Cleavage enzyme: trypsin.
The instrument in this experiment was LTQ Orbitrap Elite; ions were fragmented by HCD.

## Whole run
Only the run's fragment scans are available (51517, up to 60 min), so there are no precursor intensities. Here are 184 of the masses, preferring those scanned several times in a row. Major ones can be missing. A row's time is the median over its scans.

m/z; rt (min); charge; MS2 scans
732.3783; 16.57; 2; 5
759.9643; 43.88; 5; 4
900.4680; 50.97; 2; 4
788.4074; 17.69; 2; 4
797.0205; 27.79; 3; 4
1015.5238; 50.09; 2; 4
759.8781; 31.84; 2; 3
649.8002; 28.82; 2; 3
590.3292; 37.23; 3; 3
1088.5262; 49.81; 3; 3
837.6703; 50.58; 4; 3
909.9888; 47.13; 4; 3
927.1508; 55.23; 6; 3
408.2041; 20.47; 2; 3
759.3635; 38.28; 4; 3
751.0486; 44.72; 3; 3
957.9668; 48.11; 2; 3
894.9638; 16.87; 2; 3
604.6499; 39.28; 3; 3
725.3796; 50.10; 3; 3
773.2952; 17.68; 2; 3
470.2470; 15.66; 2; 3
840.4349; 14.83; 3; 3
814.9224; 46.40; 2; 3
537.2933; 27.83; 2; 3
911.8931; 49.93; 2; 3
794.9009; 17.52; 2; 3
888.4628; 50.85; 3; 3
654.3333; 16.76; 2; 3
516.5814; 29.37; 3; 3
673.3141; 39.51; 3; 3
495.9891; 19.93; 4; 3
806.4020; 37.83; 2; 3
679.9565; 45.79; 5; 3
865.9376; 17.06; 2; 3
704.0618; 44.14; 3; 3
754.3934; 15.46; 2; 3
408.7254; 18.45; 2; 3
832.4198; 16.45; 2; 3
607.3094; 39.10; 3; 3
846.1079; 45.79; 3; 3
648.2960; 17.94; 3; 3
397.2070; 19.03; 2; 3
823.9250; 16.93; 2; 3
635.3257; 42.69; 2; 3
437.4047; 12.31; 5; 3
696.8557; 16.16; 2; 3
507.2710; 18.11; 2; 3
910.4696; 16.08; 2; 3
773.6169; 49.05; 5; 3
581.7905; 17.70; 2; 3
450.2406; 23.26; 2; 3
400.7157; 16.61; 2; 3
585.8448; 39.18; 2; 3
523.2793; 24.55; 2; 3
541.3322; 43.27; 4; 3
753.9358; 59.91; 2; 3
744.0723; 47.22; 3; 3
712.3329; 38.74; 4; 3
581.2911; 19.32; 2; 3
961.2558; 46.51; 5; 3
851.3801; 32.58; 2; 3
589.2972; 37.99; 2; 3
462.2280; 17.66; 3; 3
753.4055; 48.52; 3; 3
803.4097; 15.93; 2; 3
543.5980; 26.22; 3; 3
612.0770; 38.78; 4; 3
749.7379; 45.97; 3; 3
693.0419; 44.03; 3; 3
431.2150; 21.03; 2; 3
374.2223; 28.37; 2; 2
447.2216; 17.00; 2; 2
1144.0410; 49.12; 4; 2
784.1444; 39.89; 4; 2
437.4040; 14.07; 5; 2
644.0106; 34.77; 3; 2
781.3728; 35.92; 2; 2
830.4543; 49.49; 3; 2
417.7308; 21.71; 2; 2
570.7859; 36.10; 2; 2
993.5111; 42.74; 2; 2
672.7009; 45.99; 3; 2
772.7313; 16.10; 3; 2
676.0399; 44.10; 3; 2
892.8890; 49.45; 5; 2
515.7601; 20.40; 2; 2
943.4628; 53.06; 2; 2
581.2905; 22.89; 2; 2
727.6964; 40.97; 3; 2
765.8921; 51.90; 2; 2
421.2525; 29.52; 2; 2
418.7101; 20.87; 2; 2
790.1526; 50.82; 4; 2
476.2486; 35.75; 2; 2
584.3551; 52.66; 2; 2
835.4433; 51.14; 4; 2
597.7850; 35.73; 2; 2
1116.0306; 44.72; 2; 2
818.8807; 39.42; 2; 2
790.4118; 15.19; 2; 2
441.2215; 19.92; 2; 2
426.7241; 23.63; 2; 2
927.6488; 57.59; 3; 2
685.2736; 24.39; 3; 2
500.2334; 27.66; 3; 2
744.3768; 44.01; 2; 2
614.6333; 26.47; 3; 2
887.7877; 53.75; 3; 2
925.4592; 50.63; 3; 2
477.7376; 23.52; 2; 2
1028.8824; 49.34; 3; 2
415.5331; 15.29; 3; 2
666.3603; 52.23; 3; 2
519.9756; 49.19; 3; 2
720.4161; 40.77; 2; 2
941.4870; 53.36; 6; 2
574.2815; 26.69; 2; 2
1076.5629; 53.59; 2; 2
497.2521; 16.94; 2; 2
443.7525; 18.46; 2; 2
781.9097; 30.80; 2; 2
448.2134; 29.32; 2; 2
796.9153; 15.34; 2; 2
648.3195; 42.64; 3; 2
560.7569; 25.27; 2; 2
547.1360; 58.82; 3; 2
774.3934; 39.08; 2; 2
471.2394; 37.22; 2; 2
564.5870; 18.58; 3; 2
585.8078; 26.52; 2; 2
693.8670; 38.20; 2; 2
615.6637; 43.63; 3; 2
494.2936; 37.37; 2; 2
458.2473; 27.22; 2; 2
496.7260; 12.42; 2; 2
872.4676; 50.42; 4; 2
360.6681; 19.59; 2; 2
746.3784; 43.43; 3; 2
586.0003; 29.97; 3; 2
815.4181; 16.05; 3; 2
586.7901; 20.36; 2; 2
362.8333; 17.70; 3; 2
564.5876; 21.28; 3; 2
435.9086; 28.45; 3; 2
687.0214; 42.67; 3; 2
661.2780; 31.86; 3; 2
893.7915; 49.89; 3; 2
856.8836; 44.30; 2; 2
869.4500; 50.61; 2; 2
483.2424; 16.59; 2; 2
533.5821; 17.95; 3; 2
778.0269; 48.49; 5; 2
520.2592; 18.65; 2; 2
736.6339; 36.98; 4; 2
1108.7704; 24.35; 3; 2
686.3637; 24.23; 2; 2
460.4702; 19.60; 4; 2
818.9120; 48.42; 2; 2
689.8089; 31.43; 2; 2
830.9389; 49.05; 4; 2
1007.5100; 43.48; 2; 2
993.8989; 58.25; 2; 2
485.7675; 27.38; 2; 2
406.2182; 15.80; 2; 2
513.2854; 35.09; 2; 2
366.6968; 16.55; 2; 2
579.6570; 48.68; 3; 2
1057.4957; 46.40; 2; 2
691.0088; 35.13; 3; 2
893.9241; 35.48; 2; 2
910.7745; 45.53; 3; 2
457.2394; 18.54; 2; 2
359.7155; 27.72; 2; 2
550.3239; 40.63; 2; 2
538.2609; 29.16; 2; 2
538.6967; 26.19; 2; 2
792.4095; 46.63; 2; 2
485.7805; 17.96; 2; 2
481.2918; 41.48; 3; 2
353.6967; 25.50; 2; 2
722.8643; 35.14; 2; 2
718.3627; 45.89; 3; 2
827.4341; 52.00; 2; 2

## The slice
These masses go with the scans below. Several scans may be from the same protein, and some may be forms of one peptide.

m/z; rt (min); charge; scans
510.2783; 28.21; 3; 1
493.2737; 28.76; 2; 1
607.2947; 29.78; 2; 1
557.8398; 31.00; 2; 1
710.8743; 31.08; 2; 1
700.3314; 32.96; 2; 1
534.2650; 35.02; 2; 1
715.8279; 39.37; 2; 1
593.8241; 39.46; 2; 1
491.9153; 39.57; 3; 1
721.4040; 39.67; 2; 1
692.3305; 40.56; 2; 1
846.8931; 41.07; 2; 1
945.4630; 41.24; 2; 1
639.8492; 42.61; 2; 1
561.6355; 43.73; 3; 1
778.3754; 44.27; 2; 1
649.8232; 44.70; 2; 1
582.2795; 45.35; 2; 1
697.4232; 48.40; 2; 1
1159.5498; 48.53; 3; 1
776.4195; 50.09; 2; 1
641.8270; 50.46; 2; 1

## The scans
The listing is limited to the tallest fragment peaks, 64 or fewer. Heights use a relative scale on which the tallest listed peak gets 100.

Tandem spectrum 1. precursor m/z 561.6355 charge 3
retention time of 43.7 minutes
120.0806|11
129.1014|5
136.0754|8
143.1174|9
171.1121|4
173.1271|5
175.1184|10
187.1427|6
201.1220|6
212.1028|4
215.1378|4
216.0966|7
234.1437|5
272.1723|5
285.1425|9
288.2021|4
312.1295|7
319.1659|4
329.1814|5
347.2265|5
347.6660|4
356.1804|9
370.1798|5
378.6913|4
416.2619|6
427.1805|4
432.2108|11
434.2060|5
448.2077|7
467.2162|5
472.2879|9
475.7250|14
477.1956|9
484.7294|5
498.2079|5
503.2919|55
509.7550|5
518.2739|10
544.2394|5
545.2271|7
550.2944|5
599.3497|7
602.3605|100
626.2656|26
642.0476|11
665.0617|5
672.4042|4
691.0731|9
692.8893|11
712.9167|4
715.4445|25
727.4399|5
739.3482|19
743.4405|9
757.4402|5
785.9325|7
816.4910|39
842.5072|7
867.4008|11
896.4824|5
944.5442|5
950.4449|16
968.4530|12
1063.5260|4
Identified fragments: y(1) 175.1184, TI-28 internal 187.1427, TI internal 215.1378, SQ internal 216.0966, y(2) 288.2021, b(3) 312.1295, SQL internal 329.1814, b(6)^2+ 370.1798, y(3) 416.2619, b(7)^2+ 434.2060, b(8)-18^2+ 475.7250, b(8)^2+ 484.7294, b(4) 498.2079, y(4) 503.2919, y(5) 602.3605, b(5) 626.2656, y(6) 715.4445, b(6) 739.3482, y(7) 816.4910, b(7) 867.4008, y(8) 944.5442, b(8)-18 950.4449, b(8) 968.4530, b(9)-18 1063.5260
Proposed peptide: SSHWQLQTIVSQLR - confident

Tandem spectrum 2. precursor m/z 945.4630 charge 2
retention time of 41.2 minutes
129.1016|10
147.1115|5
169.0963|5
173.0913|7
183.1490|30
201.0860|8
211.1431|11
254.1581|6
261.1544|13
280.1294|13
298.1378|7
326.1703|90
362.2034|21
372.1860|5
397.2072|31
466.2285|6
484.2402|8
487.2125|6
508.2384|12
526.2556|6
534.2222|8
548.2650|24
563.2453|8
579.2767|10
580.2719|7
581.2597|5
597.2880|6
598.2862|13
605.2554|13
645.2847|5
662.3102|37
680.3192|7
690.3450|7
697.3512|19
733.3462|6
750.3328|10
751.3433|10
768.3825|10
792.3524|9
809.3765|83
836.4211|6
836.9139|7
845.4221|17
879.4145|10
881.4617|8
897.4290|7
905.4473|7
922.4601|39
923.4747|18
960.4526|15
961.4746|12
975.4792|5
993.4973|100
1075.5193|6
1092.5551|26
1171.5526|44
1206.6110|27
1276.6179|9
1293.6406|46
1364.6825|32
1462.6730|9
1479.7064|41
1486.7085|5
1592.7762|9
Identified fragments: y(1)-18 129.1016, y(1) 147.1115, AP internal 169.0963, a(2) 173.0913, PL-28 internal 183.1490, b(2) 201.0860, PL internal 211.1431, y(2) 261.1544, b(3)-18 280.1294, b(3) 298.1378, PLD internal 326.1703, y(3) 362.2034, ASNV internal 372.1860, APLD internal 397.2072, PLDAS internal 484.2402, b(5)-18 508.2384, b(5) 526.2556, y(5) 548.2650, b(6)-18 579.2767, b(6) 597.2880, y(6)-17 645.2847, y(6) 662.3102, y(7)-17 792.3524, y(7) 809.3765, y(16)-18^2+ 836.4211, y(16)-17^2+ 836.9139, y(16)^2+ 845.4221, b(9)-18 879.4145, b(9) 897.4290, y(8)-17 905.4473, y(8) 922.4601, y(9)-18 975.4792, y(9) 993.4973, y(10) 1092.5551, y(11) 1206.6110, y(12)-17 1276.6179, y(12) 1293.6406, y(13) 1364.6825, y(14)-17 1462.6730, y(14) 1479.7064, y(15) 1592.7762
Proposed peptide: EAPLDASNVAIFNGETNK - confident

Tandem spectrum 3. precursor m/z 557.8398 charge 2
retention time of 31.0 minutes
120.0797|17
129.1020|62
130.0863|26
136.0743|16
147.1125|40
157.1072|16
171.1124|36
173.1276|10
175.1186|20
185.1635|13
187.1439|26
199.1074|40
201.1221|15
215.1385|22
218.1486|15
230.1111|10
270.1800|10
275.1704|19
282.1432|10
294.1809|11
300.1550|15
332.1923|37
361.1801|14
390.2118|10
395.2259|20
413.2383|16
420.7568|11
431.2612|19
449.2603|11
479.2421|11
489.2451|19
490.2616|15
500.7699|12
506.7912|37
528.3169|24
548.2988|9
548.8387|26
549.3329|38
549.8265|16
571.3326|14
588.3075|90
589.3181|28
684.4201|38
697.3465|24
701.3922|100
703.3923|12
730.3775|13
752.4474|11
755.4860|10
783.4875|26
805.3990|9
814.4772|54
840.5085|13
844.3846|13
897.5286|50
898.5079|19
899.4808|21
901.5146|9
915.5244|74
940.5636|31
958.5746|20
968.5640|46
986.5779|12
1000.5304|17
Identified fragments: immonium F 120.0797, y(1)-18 129.1020, y(1)-17 130.0863, y(1) 147.1125, y(2)-17 201.1221, y(2) 218.1486, IVG internal 270.1800, y(3) 275.1704, y(4) 332.1923, b(8)^2+ 420.7568, y(5) 431.2612, PFVAI internal 528.3169, p-18^2+ 548.8387, p-17^2+ 549.3329, b(5) 571.3326, b(6) 684.4201, a(7) 755.4860, b(7) 783.4875, b(8) 840.5085, b(9) 897.5286, y(10) 958.5746, b(10) 968.5640
Proposed peptide: RPFVAIVGGAK - confident

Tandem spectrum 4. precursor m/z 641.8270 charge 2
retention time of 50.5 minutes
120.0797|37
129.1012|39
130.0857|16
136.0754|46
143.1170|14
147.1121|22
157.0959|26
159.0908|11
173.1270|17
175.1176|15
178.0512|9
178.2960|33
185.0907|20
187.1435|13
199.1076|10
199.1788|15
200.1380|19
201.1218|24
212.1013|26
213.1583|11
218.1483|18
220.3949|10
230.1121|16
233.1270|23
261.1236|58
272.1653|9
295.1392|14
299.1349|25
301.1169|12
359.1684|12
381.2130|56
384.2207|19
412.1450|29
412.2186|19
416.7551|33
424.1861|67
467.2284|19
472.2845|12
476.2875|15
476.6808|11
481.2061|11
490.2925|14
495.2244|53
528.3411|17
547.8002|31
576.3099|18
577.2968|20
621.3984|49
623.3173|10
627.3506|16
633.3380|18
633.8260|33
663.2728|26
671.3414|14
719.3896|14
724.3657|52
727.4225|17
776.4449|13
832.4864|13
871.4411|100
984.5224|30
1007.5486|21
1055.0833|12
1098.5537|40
Identified fragments: immonium F 120.0797, y(1)-18 129.1012, y(1)-17 130.0857, y(1) 147.1121, a(2) 157.0959, b(2) 185.0907, y(2)-17 261.1236, b(3) 299.1349, a(4) 384.2207, b(4) 412.2186, FFAD internal 481.2061, y(5) 577.2968, y(6) 724.3657, y(7) 871.4411, y(8) 984.5224, y(9) 1098.5537
Proposed peptide: SPNIFFADIMK - confident

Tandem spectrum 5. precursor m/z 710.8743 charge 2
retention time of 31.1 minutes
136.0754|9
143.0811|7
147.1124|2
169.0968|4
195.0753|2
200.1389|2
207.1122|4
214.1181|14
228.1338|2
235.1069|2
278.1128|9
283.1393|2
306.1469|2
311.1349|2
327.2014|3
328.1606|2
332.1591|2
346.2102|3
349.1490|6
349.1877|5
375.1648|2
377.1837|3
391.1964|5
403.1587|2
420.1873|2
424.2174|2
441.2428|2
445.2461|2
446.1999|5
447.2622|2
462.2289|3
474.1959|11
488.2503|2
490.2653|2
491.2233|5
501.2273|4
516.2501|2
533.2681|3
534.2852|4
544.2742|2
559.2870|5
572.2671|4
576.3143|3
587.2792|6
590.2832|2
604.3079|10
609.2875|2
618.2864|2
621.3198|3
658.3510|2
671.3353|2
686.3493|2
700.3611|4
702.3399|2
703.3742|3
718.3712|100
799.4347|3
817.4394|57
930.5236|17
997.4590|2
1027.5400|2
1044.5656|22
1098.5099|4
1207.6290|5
Identified fragments: immonium Y 136.0754, b(2) 143.0811, y(1) 147.1124, y(2)-18 200.1389, AY-28 internal 207.1122, b(3) 214.1181, NI internal 228.1338, AY internal 235.1069, YN internal 278.1128, AAY internal 306.1469, NIV internal 327.2014, y(4) 346.2102, AYN internal 349.1490, a(4) 349.1877, b(4) 377.1837, YNI internal 391.1964, AAYN internal 420.1873, b(5)-17 474.1959, YNIV internal 490.2653, b(5) 491.2233, PSSTGA internal 501.2273, y(6) 534.2852, a(6) 576.3143, b(6)-17 587.2792, b(6) 604.3079, y(7) 621.3198, b(7)-17 686.3493, y(8)-18 700.3611, b(7) 703.3742, y(8) 718.3712, y(9)-18 799.4347, y(9) 817.4394, y(10) 930.5236, y(11)-17 1027.5400, y(11) 1044.5656, y(12) 1207.6290
Proposed peptide: AAAYNIVPSSTGAAK - confident

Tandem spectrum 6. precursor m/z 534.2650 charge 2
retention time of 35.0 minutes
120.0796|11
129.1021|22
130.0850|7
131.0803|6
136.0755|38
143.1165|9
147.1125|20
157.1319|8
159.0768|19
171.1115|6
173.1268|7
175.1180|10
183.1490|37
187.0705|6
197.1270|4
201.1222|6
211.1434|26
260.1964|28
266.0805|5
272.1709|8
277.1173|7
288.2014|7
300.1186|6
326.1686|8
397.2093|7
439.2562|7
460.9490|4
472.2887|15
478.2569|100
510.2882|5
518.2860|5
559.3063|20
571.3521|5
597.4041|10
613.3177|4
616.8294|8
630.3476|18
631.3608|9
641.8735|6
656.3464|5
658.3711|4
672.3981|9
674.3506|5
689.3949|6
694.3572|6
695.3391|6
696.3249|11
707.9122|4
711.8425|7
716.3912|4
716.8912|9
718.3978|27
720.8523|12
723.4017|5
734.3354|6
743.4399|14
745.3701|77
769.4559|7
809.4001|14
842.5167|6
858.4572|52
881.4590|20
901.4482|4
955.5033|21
Identified fragments: y(1)-18 129.1021, y(1)-17 130.0850, immonium Y 136.0755, y(1) 147.1125, a(2) 159.0768, b(2) 187.0705, y(2) 260.1964, y(4) 518.2860, y(5) 631.3608, y(6) 718.3978, y(7) 881.4590
Proposed peptide: DAYSIEELK - confident

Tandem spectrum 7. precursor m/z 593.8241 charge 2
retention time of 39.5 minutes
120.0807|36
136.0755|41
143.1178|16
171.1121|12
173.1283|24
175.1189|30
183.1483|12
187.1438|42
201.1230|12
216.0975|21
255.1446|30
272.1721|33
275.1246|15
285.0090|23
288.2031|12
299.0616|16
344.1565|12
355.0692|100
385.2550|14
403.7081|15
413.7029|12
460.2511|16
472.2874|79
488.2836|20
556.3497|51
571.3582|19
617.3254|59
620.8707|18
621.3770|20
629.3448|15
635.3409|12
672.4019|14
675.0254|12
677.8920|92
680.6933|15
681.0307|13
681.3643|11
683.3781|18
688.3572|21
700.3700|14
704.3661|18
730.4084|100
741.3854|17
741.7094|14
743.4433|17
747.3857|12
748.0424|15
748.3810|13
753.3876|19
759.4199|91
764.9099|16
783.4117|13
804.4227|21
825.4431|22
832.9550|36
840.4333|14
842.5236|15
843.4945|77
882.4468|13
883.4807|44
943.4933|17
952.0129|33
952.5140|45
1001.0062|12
Identified fragments: y(1) 175.1189, b(3) 216.0975, y(2) 288.2031, b(4) 344.1565, y(4) 488.2836, y(5) 617.3254, y(6) 730.4084, y(7) 843.4945
Proposed peptide: AGSQLLEEALR - confident

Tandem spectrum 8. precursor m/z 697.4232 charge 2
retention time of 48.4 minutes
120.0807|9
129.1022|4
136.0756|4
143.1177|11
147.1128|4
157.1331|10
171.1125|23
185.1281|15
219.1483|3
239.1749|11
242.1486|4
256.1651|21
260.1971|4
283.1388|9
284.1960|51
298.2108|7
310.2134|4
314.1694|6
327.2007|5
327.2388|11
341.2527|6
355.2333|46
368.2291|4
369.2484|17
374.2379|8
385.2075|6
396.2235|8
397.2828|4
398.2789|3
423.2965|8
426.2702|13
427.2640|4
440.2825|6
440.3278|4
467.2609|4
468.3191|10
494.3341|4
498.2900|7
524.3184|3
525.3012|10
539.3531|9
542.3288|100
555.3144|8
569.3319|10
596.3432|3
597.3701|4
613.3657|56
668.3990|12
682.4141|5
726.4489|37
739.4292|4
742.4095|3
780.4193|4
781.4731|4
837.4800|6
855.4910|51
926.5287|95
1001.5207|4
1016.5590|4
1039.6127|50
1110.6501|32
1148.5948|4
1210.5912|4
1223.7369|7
Identified fragments: y(1)-18 129.1022, a(2) 143.1177, y(1) 147.1128, AL-28 internal 157.1331, b(2) 171.1125, AL internal 185.1281, ALA internal 256.1651, y(2) 260.1971, PAN internal 283.1388, b(3) 284.1960, LAL internal 298.2108, LAE internal 314.1694, a(4) 327.2388, b(4) 355.2333, ALAL internal 369.2484, y(3) 374.2379, ALAE internal 385.2075, PANL internal 396.2235, y(4)-18 427.2640, b(5) 468.3191, y(5)-17 525.3012, b(6) 539.3531, y(5) 542.3288, y(6)-17 596.3432, y(6) 613.3657, b(7) 668.3990, y(7) 726.4489, b(8) 781.4731, y(8)-18 837.4800, y(8) 855.4910, y(9) 926.5287, y(10) 1039.6127, y(11) 1110.6501, y(12) 1223.7369
Proposed peptide: VALALAELAPANLK - confident

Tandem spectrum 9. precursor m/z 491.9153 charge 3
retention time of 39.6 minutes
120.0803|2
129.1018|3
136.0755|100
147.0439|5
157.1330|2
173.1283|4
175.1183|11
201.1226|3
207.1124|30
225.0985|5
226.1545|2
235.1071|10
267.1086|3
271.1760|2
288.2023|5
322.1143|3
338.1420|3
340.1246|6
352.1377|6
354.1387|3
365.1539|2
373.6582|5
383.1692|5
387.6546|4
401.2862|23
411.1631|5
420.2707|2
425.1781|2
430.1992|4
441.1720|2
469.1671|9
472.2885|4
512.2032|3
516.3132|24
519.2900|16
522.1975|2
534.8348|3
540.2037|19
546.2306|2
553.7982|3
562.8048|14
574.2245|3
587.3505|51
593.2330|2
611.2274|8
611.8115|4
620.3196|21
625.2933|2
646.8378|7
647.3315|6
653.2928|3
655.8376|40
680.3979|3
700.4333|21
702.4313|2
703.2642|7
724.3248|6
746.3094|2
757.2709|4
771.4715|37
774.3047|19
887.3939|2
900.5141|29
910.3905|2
Identified fragments: immonium Y 136.0755, y(1) 175.1183, a(2) 207.1124, SH internal 225.0985, b(2) 235.1071, HE internal 267.1086, y(2)-17 271.1760, y(2) 288.2023, DSH-18 internal 322.1143, DSH internal 340.1246, b(6)^2+ 352.1377, SHE internal 354.1387, b(7)^2+ 387.6546, y(3) 401.2862, ADSH internal 411.1631, SHEA internal 425.1781, DSHE internal 469.1671, y(4) 516.3132, y(9)^2+ 519.2900, a(5) 546.2306, y(10)-18^2+ 553.7982, y(10)^2+ 562.8048, b(5) 574.2245, y(5) 587.3505, y(11)-17^2+ 611.8115, y(11)^2+ 620.3196, y(12)-18^2+ 646.8378, y(12)^2+ 655.8376, y(6) 700.4333, b(6) 703.2642, a(7) 746.3094, y(7) 771.4715, b(7) 774.3047, b(8) 887.3939, y(8) 900.5141
Proposed peptide: YADSHEAIADLLR - confident

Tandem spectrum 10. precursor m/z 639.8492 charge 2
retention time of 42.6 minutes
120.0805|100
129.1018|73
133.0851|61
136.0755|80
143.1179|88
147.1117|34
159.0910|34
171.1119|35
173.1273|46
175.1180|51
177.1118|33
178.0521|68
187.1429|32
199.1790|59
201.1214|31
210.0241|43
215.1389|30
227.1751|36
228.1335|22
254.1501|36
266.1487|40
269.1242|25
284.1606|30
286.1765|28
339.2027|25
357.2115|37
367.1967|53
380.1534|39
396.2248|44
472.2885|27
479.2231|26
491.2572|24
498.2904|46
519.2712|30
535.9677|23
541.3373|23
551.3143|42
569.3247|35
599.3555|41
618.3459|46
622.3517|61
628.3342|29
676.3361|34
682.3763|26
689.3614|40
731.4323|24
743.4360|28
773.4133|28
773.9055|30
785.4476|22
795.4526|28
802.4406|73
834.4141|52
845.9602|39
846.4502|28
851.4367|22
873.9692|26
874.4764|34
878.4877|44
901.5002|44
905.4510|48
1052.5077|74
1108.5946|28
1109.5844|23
Identified fragments: immonium F 120.0805, y(1)-18 129.1018, a(2) 143.1179, y(1) 147.1117, b(2) 171.1119, b(3)-18 254.1501, y(3)-18 357.2115, y(5) 519.2712, y(6) 618.3459, y(7) 731.4323, y(8) 878.4877, y(10) 1108.5946
Proposed peptide: GITEFIVSGEVK - confident

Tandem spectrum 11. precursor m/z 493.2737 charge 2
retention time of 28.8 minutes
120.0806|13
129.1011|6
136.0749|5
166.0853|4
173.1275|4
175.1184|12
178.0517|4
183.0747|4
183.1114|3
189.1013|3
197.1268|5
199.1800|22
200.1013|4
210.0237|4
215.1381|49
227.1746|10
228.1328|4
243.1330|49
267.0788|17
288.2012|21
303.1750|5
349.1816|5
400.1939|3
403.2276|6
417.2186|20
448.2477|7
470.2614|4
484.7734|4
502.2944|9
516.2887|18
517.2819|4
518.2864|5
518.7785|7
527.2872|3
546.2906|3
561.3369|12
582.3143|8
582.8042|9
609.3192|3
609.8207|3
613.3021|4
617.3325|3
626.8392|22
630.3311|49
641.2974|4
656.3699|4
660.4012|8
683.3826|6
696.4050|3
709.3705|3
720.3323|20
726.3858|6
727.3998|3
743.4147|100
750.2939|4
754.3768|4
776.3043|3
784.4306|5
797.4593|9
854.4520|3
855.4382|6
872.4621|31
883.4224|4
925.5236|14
Identified fragments: y(1) 175.1184, a(2) 215.1381, LN internal 228.1328, b(2) 243.1330, y(2) 303.1750, y(3)-17 400.1939, y(3) 417.2186, b(4) 470.2614, y(4) 516.2887, y(5)-17 613.3021, y(5) 630.3311, y(6)-17 726.3858, y(6) 743.4147, y(7)-18 854.4520, y(7)-17 855.4382, y(7) 872.4621
Proposed peptide: LELNVNQR - confident

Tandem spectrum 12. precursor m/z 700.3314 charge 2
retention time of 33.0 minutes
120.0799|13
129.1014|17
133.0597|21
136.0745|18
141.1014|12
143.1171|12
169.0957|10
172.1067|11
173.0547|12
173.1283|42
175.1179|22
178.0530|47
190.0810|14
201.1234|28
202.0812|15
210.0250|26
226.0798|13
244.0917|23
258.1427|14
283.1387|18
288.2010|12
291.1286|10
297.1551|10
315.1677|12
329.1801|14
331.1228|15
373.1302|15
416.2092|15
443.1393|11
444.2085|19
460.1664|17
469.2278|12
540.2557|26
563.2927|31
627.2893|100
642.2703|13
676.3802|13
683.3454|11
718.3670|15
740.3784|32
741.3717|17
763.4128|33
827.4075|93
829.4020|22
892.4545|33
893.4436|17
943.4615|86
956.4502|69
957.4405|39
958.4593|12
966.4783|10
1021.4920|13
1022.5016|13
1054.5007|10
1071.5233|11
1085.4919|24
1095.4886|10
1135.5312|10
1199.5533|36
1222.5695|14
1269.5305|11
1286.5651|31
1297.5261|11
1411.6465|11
Identified fragments: immonium F 120.0799, a(2) 173.1283, y(1) 175.1179, b(2) 201.1234, SN internal 202.0812, NE-18 internal 226.0798, NE internal 244.0917, b(3)-18 297.1551, b(3) 315.1677, SNE internal 331.1228, b(4) 444.2085, SNEE internal 460.1664, y(3) 469.2278, y(4) 540.2557, y(5)-64 563.2927, y(5) 627.2893, b(6)-18 642.2703, y(6)-64 676.3802, y(6) 740.3784, y(7)-64 763.4128, y(7) 827.4075, y(8)-64 892.4545, y(8) 956.4502, y(9)-64 1021.4920, y(9)-64 13C 1022.5016, y(9) 1085.4919, y(10)-64 1135.5312, y(10) 1199.5533, y(11)-64 1222.5695, y(11)-17 1269.5305, y(11) 1286.5651
Proposed peptide: ISNEESISAM(ox)FR - fairly confident

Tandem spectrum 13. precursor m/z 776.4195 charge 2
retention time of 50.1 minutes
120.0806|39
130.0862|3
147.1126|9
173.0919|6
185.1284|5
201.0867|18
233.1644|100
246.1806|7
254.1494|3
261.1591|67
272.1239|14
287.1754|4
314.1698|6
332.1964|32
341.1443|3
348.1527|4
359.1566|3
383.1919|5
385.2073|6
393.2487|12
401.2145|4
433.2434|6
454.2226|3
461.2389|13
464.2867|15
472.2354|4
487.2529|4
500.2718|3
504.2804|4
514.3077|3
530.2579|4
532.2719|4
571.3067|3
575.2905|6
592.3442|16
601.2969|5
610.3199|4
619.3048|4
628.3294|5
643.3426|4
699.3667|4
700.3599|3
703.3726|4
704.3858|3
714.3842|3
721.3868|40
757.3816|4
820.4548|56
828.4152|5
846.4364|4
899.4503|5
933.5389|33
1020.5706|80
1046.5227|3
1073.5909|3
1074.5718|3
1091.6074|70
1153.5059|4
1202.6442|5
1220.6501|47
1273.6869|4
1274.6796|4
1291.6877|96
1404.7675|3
Identified fragments: immonium F 120.0806, y(1)-17 130.0862, y(1) 147.1126, AE-28 internal 173.0919, LA internal 185.1284, AE internal 201.0867, a(2) 233.1644, y(2) 246.1806, b(2) 261.1591, AEA internal 272.1239, LAE internal 314.1698, b(3) 332.1964, AEAS internal 359.1566, LAEA internal 385.2073, y(3) 393.2487, a(4) 433.2434, b(4) 461.2389, y(4) 464.2867, a(5) 504.2804, b(5) 532.2719, y(5) 592.3442, b(6)-18 601.2969, b(6) 619.3048, y(6)-18 703.3726, b(7)-18 714.3842, y(6) 721.3868, y(7) 820.4548, y(8) 933.5389, y(9) 1020.5706, y(10)-18 1073.5909, y(10)-17 1074.5718, y(10) 1091.6074, y(11)-18 1202.6442, y(11) 1220.6501, y(12)-18 1273.6869, y(12)-18 13C 1274.6796, y(12) 1291.6877, y(13) 1404.7675
Proposed peptide: FLAEASLVEQAFVK - confident

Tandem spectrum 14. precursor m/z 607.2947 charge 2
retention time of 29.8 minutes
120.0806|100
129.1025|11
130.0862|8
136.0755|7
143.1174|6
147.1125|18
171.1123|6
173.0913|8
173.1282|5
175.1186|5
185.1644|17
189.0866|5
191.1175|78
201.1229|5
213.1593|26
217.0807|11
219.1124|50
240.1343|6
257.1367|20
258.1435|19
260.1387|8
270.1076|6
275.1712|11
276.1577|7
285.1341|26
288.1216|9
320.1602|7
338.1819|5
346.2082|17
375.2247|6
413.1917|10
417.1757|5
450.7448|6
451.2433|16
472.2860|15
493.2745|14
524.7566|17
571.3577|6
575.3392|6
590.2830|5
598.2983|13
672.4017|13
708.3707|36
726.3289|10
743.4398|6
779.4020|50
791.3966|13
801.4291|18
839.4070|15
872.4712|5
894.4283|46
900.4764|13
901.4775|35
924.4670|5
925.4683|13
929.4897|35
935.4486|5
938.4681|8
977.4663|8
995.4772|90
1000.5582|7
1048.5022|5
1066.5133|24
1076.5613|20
Identified fragments: immonium F 120.0806, y(1)-18 129.1025, y(1)-17 130.0862, y(1) 147.1125, AT internal 173.0913, TD-28 internal 189.0866, a(2) 191.1175, TD internal 217.0807, b(2) 219.1124, y(2)-17 258.1435, y(2) 275.1712, b(3) 320.1602, y(3) 346.2082, b(4)-18 417.1757, y(4) 493.2745, y(10)-18^2+ 524.7566, y(6) 708.3707, y(7) 779.4020, y(8) 894.4283, y(9)-18 977.4663, y(9) 995.4772, y(10)-18 1048.5022, y(10) 1066.5133
Proposed peptide: FATDATNFAQK - confident

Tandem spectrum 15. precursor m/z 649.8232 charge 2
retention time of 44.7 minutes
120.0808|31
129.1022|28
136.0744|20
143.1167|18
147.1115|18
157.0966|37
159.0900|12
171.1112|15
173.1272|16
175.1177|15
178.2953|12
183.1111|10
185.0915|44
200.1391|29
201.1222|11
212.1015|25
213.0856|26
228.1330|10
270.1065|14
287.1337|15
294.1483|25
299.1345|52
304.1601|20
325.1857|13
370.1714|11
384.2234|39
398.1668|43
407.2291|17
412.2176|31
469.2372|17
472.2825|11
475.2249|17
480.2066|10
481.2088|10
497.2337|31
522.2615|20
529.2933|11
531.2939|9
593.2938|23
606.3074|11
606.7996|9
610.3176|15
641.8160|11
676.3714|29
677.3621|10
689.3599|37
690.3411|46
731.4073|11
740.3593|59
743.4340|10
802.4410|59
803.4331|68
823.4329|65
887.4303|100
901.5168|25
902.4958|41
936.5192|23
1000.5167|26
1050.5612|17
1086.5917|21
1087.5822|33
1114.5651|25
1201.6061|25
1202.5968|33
Relative to scan 4, this peptide measures about 15.99 Da heavier. The peaks in common include that scan's b(2), b(3), b(4) and y(1). Shifted by that mass: scan 4's y(5) to 593.2938, y(6) to 740.3593, y(7) to 887.4303, y(8) to 1000.5167, y(9) to 1114.5651.
Identified fragments: immonium F 120.0808, y(1)-18 129.1022, y(1) 147.1115, a(2) 157.0966, b(2) 185.0915, y(2) 294.1483, b(3) 299.1345, PNI internal 325.1857, a(4) 384.2234, y(3) 407.2291, b(4) 412.2176, FFAD internal 481.2088, y(4) 522.2615, y(5)-64 529.2933, y(5) 593.2938, y(10)^2+ 606.3074, y(6) 740.3593, y(7)-64 823.4329, y(7) 887.4303, y(8)-64 936.5192, y(8) 1000.5167, y(9)-64 1050.5612, y(9) 1114.5651
Proposed peptide: SPNIFFADIM(ox)K - confident

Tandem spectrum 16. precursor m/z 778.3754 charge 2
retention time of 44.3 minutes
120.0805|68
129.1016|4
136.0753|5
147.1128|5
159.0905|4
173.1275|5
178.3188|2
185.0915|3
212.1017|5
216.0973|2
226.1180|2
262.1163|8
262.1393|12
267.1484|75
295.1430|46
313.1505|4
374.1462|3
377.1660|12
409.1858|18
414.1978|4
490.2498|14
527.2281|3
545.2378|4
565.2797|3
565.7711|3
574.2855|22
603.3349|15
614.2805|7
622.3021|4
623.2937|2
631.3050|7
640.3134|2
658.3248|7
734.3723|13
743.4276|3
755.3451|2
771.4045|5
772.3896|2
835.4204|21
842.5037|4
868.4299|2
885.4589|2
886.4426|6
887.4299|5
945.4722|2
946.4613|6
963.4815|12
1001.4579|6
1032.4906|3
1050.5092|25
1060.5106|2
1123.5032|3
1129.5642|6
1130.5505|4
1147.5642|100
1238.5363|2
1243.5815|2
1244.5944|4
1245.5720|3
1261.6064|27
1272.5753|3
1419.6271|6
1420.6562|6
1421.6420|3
Identified fragments: immonium F 120.0805, y(1)-18 129.1016, y(1) 147.1128, PS internal 185.0915, NP internal 212.1017, SQ internal 216.0973, FN internal 262.1163, y(2) 262.1393, a(2) 267.1484, b(2) 295.1430, PSQ internal 313.1505, y(3) 377.1660, b(3) 409.1858, PSQT internal 414.1978, y(4) 490.2498, PSQTM internal 545.2378, y(10)-18^2+ 565.2797, y(10)-17^2+ 565.7711, y(10)^2+ 574.2855, y(5) 603.3349, y(11)-18^2+ 622.3021, y(11)^2+ 631.3050, PSQTML internal 658.3248, y(6) 734.3723, y(7) 835.4204, y(8)-18 945.4722, y(8)-17 946.4613, y(8) 963.4815, y(9) 1050.5092, y(10) 1147.5642, y(11) 1261.6064
Proposed peptide: FFNPSQTMLLDDK - confident

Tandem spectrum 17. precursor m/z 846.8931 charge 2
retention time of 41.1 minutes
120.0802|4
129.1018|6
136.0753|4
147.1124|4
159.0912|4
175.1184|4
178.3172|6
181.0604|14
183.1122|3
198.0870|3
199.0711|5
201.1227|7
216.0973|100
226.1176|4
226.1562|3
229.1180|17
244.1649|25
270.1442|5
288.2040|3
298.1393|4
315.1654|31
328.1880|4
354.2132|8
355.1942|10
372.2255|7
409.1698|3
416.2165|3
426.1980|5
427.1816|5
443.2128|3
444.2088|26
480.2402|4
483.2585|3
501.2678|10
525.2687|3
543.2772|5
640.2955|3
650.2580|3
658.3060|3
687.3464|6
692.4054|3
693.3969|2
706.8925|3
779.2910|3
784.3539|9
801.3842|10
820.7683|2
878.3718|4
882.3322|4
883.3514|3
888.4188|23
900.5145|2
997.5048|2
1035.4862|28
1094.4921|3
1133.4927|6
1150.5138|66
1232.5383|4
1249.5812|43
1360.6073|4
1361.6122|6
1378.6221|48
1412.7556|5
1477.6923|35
Identified fragments: immonium F 120.0802, y(1)-18 129.1018, y(1) 147.1124, immonium W 159.0912, b(2)-18 198.0870, b(2)-17 199.0711, VE-28 internal 201.1227, b(2) 216.0973, QP internal 226.1176, y(2)-18 226.1562, VE internal 229.1180, y(2) 244.1649, b(3)-17 298.1393, b(3) 315.1654, VEV internal 328.1880, y(3)-18 354.2132, y(3)-17 355.1942, y(3) 372.2255, b(4)-18 426.1980, b(4)-17 427.1816, VEVD internal 443.2128, b(4) 444.2088, y(4)-18 483.2585, y(4) 501.2678, b(5)-18 525.2687, b(5) 543.2772, b(6)-18 640.2955, b(6) 658.3060, y(5) 687.3464, y(6)-17 784.3539, y(6) 801.3842, y(7) 888.4188, y(8) 1035.4862, y(9)-17 1133.4927, y(9) 1150.5138, y(10) 1249.5812, y(11)-18 1360.6073, y(11)-18 13C 1361.6122, y(11) 1378.6221, y(12) 1477.6923
Proposed peptide: SQVEVDFSNWEQPK - confident

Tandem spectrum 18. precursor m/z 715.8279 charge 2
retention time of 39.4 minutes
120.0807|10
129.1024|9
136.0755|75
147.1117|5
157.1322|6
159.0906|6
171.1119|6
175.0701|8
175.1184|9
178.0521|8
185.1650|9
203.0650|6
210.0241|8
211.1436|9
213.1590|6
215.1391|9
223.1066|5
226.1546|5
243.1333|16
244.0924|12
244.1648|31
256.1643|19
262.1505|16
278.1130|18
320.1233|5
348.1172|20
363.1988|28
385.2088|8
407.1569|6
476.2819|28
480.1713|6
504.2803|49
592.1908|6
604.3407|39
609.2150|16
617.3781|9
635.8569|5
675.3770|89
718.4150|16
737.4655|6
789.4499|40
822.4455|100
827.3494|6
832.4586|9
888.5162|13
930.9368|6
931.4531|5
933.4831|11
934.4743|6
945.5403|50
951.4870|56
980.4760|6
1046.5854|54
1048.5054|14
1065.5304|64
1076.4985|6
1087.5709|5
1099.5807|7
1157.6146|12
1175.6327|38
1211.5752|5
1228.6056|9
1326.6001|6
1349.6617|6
Identified fragments: immonium F 120.0807, immonium Y 136.0755, a(2) 175.0701, y(1) 175.1184, b(2) 203.0650, LT internal 215.1391, NE internal 244.0924, y(2) 262.1505, YN internal 278.1130, b(3)-18 348.1172, y(3) 363.1988, YNE internal 407.1569, y(4) 476.2819, b(4) 480.1713, b(5)-17 592.1908, y(5) 604.3407, b(5) 609.2150, y(6) 675.3770, y(7) 822.4455, y(8)-18 933.4831, y(8) 951.4870, y(9)-17 1048.5054, y(9) 1065.5304, y(10)-17 1211.5752
Proposed peptide: DSYNEFAQLTSR - confident

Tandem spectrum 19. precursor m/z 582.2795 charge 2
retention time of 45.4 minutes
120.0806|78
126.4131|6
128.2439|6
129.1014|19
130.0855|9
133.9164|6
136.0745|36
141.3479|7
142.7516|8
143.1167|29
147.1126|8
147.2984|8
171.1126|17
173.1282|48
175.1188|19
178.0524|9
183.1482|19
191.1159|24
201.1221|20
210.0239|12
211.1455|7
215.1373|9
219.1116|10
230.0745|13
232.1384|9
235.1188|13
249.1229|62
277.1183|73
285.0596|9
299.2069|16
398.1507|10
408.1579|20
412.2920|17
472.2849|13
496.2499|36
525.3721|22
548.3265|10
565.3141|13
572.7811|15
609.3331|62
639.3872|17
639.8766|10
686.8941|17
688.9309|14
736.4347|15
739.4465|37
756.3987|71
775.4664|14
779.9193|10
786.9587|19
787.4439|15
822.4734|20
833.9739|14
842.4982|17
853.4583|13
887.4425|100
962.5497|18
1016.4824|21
Identified fragments: immonium F 120.0806, immonium Y 136.0745, y(1) 175.1188, LT internal 215.1373, y(2) 232.1384, a(2) 249.1229, b(2) 277.1183, b(3) 408.1579, y(4) 496.2499, y(5) 609.3331, y(6) 756.3987, y(7) 887.4425, y(8) 1016.4824
Proposed peptide: FEMFLTYGR - confident

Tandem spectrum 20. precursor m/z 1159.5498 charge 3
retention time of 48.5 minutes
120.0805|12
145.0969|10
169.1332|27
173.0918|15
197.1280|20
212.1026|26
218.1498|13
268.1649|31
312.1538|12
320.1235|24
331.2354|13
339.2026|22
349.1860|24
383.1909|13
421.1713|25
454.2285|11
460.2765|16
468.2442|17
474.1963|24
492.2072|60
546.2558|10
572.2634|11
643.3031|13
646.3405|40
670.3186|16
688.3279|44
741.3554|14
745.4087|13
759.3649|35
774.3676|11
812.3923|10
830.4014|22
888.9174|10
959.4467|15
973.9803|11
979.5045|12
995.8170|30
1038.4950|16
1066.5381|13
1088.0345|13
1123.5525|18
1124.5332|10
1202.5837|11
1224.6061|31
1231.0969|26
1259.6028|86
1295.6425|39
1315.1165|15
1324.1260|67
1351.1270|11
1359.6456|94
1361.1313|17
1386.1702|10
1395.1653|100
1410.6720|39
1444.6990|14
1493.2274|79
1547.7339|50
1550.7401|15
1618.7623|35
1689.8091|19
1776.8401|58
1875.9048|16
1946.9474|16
Identified fragments: -
Proposed peptide: unassigned

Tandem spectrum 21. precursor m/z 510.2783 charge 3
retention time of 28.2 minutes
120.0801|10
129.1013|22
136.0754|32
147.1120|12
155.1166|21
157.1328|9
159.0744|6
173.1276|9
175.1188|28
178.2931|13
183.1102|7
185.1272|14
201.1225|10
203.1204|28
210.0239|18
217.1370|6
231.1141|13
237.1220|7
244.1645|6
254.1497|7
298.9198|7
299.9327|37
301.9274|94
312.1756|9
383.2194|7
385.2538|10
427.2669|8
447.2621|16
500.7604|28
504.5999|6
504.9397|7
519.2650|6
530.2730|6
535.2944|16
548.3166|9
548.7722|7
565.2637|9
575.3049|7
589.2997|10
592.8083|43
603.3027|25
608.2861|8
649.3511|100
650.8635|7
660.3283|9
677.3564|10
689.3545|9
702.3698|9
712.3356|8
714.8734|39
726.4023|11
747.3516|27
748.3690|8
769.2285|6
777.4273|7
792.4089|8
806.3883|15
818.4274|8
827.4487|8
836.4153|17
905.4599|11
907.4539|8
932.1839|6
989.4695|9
Identified fragments: b(3)-18^2+ 120.0801, immonium Y 136.0754, y(1) 175.1188, y(2) 312.1756, b(5) 427.2669, p-17^3+ 504.5999, y(4) 603.3027, y(5) 702.3698, b(8) 726.4023, b(9) 827.4487, y(8) 989.4695
Proposed peptide: KGAGLLGETVQYHR - confident

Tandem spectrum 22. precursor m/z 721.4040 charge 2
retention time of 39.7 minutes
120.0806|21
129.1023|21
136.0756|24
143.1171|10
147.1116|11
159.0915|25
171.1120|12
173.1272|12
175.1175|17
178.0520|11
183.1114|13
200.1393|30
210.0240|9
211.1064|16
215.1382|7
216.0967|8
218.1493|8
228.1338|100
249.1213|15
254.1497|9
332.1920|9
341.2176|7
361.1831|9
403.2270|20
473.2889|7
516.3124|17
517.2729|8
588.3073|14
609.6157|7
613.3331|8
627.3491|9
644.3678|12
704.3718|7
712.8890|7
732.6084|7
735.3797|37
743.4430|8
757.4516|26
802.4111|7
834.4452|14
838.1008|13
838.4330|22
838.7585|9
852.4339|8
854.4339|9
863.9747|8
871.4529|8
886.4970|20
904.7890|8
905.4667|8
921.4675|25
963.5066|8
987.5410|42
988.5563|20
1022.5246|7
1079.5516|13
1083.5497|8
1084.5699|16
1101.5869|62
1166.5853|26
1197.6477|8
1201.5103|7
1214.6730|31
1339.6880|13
Identified fragments: y(1)-18 129.1023, y(1) 147.1116, a(2) 200.1393, b(2)-17 211.1064, NT internal 216.0967, y(2) 218.1493, b(2) 228.1338, y(3) 332.1920, b(3) 341.2176, y(4) 403.2270, y(5) 516.3124, y(6)-17 627.3491, y(6) 644.3678, p-17^2+ 712.8890, y(7) 757.4516, y(8) 886.4970, y(9) 987.5410, y(10)-17 1084.5699, y(10) 1101.5869, y(11)-17 1197.6477, y(11) 1214.6730
Proposed peptide: ININTELQLANAK - confident

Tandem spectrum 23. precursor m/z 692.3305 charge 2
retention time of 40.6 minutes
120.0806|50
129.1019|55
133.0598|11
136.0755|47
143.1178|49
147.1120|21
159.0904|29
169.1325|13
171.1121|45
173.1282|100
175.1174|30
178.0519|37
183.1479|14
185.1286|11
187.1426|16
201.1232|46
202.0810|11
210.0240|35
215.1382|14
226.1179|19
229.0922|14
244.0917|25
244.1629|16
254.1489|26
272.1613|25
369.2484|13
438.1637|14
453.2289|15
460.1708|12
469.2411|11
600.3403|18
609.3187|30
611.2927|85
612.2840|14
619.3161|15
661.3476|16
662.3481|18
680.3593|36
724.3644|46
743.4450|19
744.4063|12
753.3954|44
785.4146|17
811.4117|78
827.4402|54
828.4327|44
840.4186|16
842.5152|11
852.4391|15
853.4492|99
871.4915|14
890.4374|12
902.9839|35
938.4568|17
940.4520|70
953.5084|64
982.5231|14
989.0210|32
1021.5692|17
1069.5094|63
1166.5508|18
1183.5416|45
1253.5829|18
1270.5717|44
Relative to scan 12, the neutral mass is about 16.00 Da lighter. The peaks in common include scan 12's b(2) and y(1). Moved by the same mass: that scan's y(3) to 453.2289, y(5) to 611.2927, y(7) to 811.4117, y(8) to 940.4520, y(9) to 1069.5094.
Identified fragments: immonium F 120.0806, a(2) 173.1282, y(1) 175.1174, b(2) 201.1232, ISA-18 internal 254.1489, ISA internal 272.1613, y(3) 453.2289, y(5) 611.2927, y(7) 811.4117, y(8) 940.4520, y(9) 1069.5094, y(10) 1183.5416, y(11) 1270.5717
Proposed peptide: ISNEESISAMFR - confident

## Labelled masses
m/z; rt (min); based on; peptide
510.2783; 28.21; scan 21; KGAGLLGETVQYHR
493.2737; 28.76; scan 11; LELNVNQR
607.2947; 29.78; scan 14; FATDATNFAQK
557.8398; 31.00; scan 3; RPFVAIVGGAK
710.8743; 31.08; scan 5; AAAYNIVPSSTGAAK
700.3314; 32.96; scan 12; ISNEESISAM(ox)FR
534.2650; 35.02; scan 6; DAYSIEELK
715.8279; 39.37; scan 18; DSYNEFAQLTSR
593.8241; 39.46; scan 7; AGSQLLEEALR
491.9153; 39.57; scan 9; YADSHEAIADLLR
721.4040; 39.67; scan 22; ININTELQLANAK
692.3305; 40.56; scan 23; ISNEESISAMFR
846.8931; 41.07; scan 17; SQVEVDFSNWEQPK
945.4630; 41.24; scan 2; EAPLDASNVAIFNGETNK
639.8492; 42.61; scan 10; GITEFIVSGEVK
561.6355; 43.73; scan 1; SSHWQLQTIVSQLR
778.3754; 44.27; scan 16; FFNPSQTMLLDDK
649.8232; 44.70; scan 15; SPNIFFADIM(ox)K
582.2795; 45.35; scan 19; FEMFLTYGR
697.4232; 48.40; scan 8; VALALAELAPANLK
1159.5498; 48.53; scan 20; no label
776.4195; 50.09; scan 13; FLAEASLVEQAFVK
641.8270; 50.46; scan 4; SPNIFFADIMK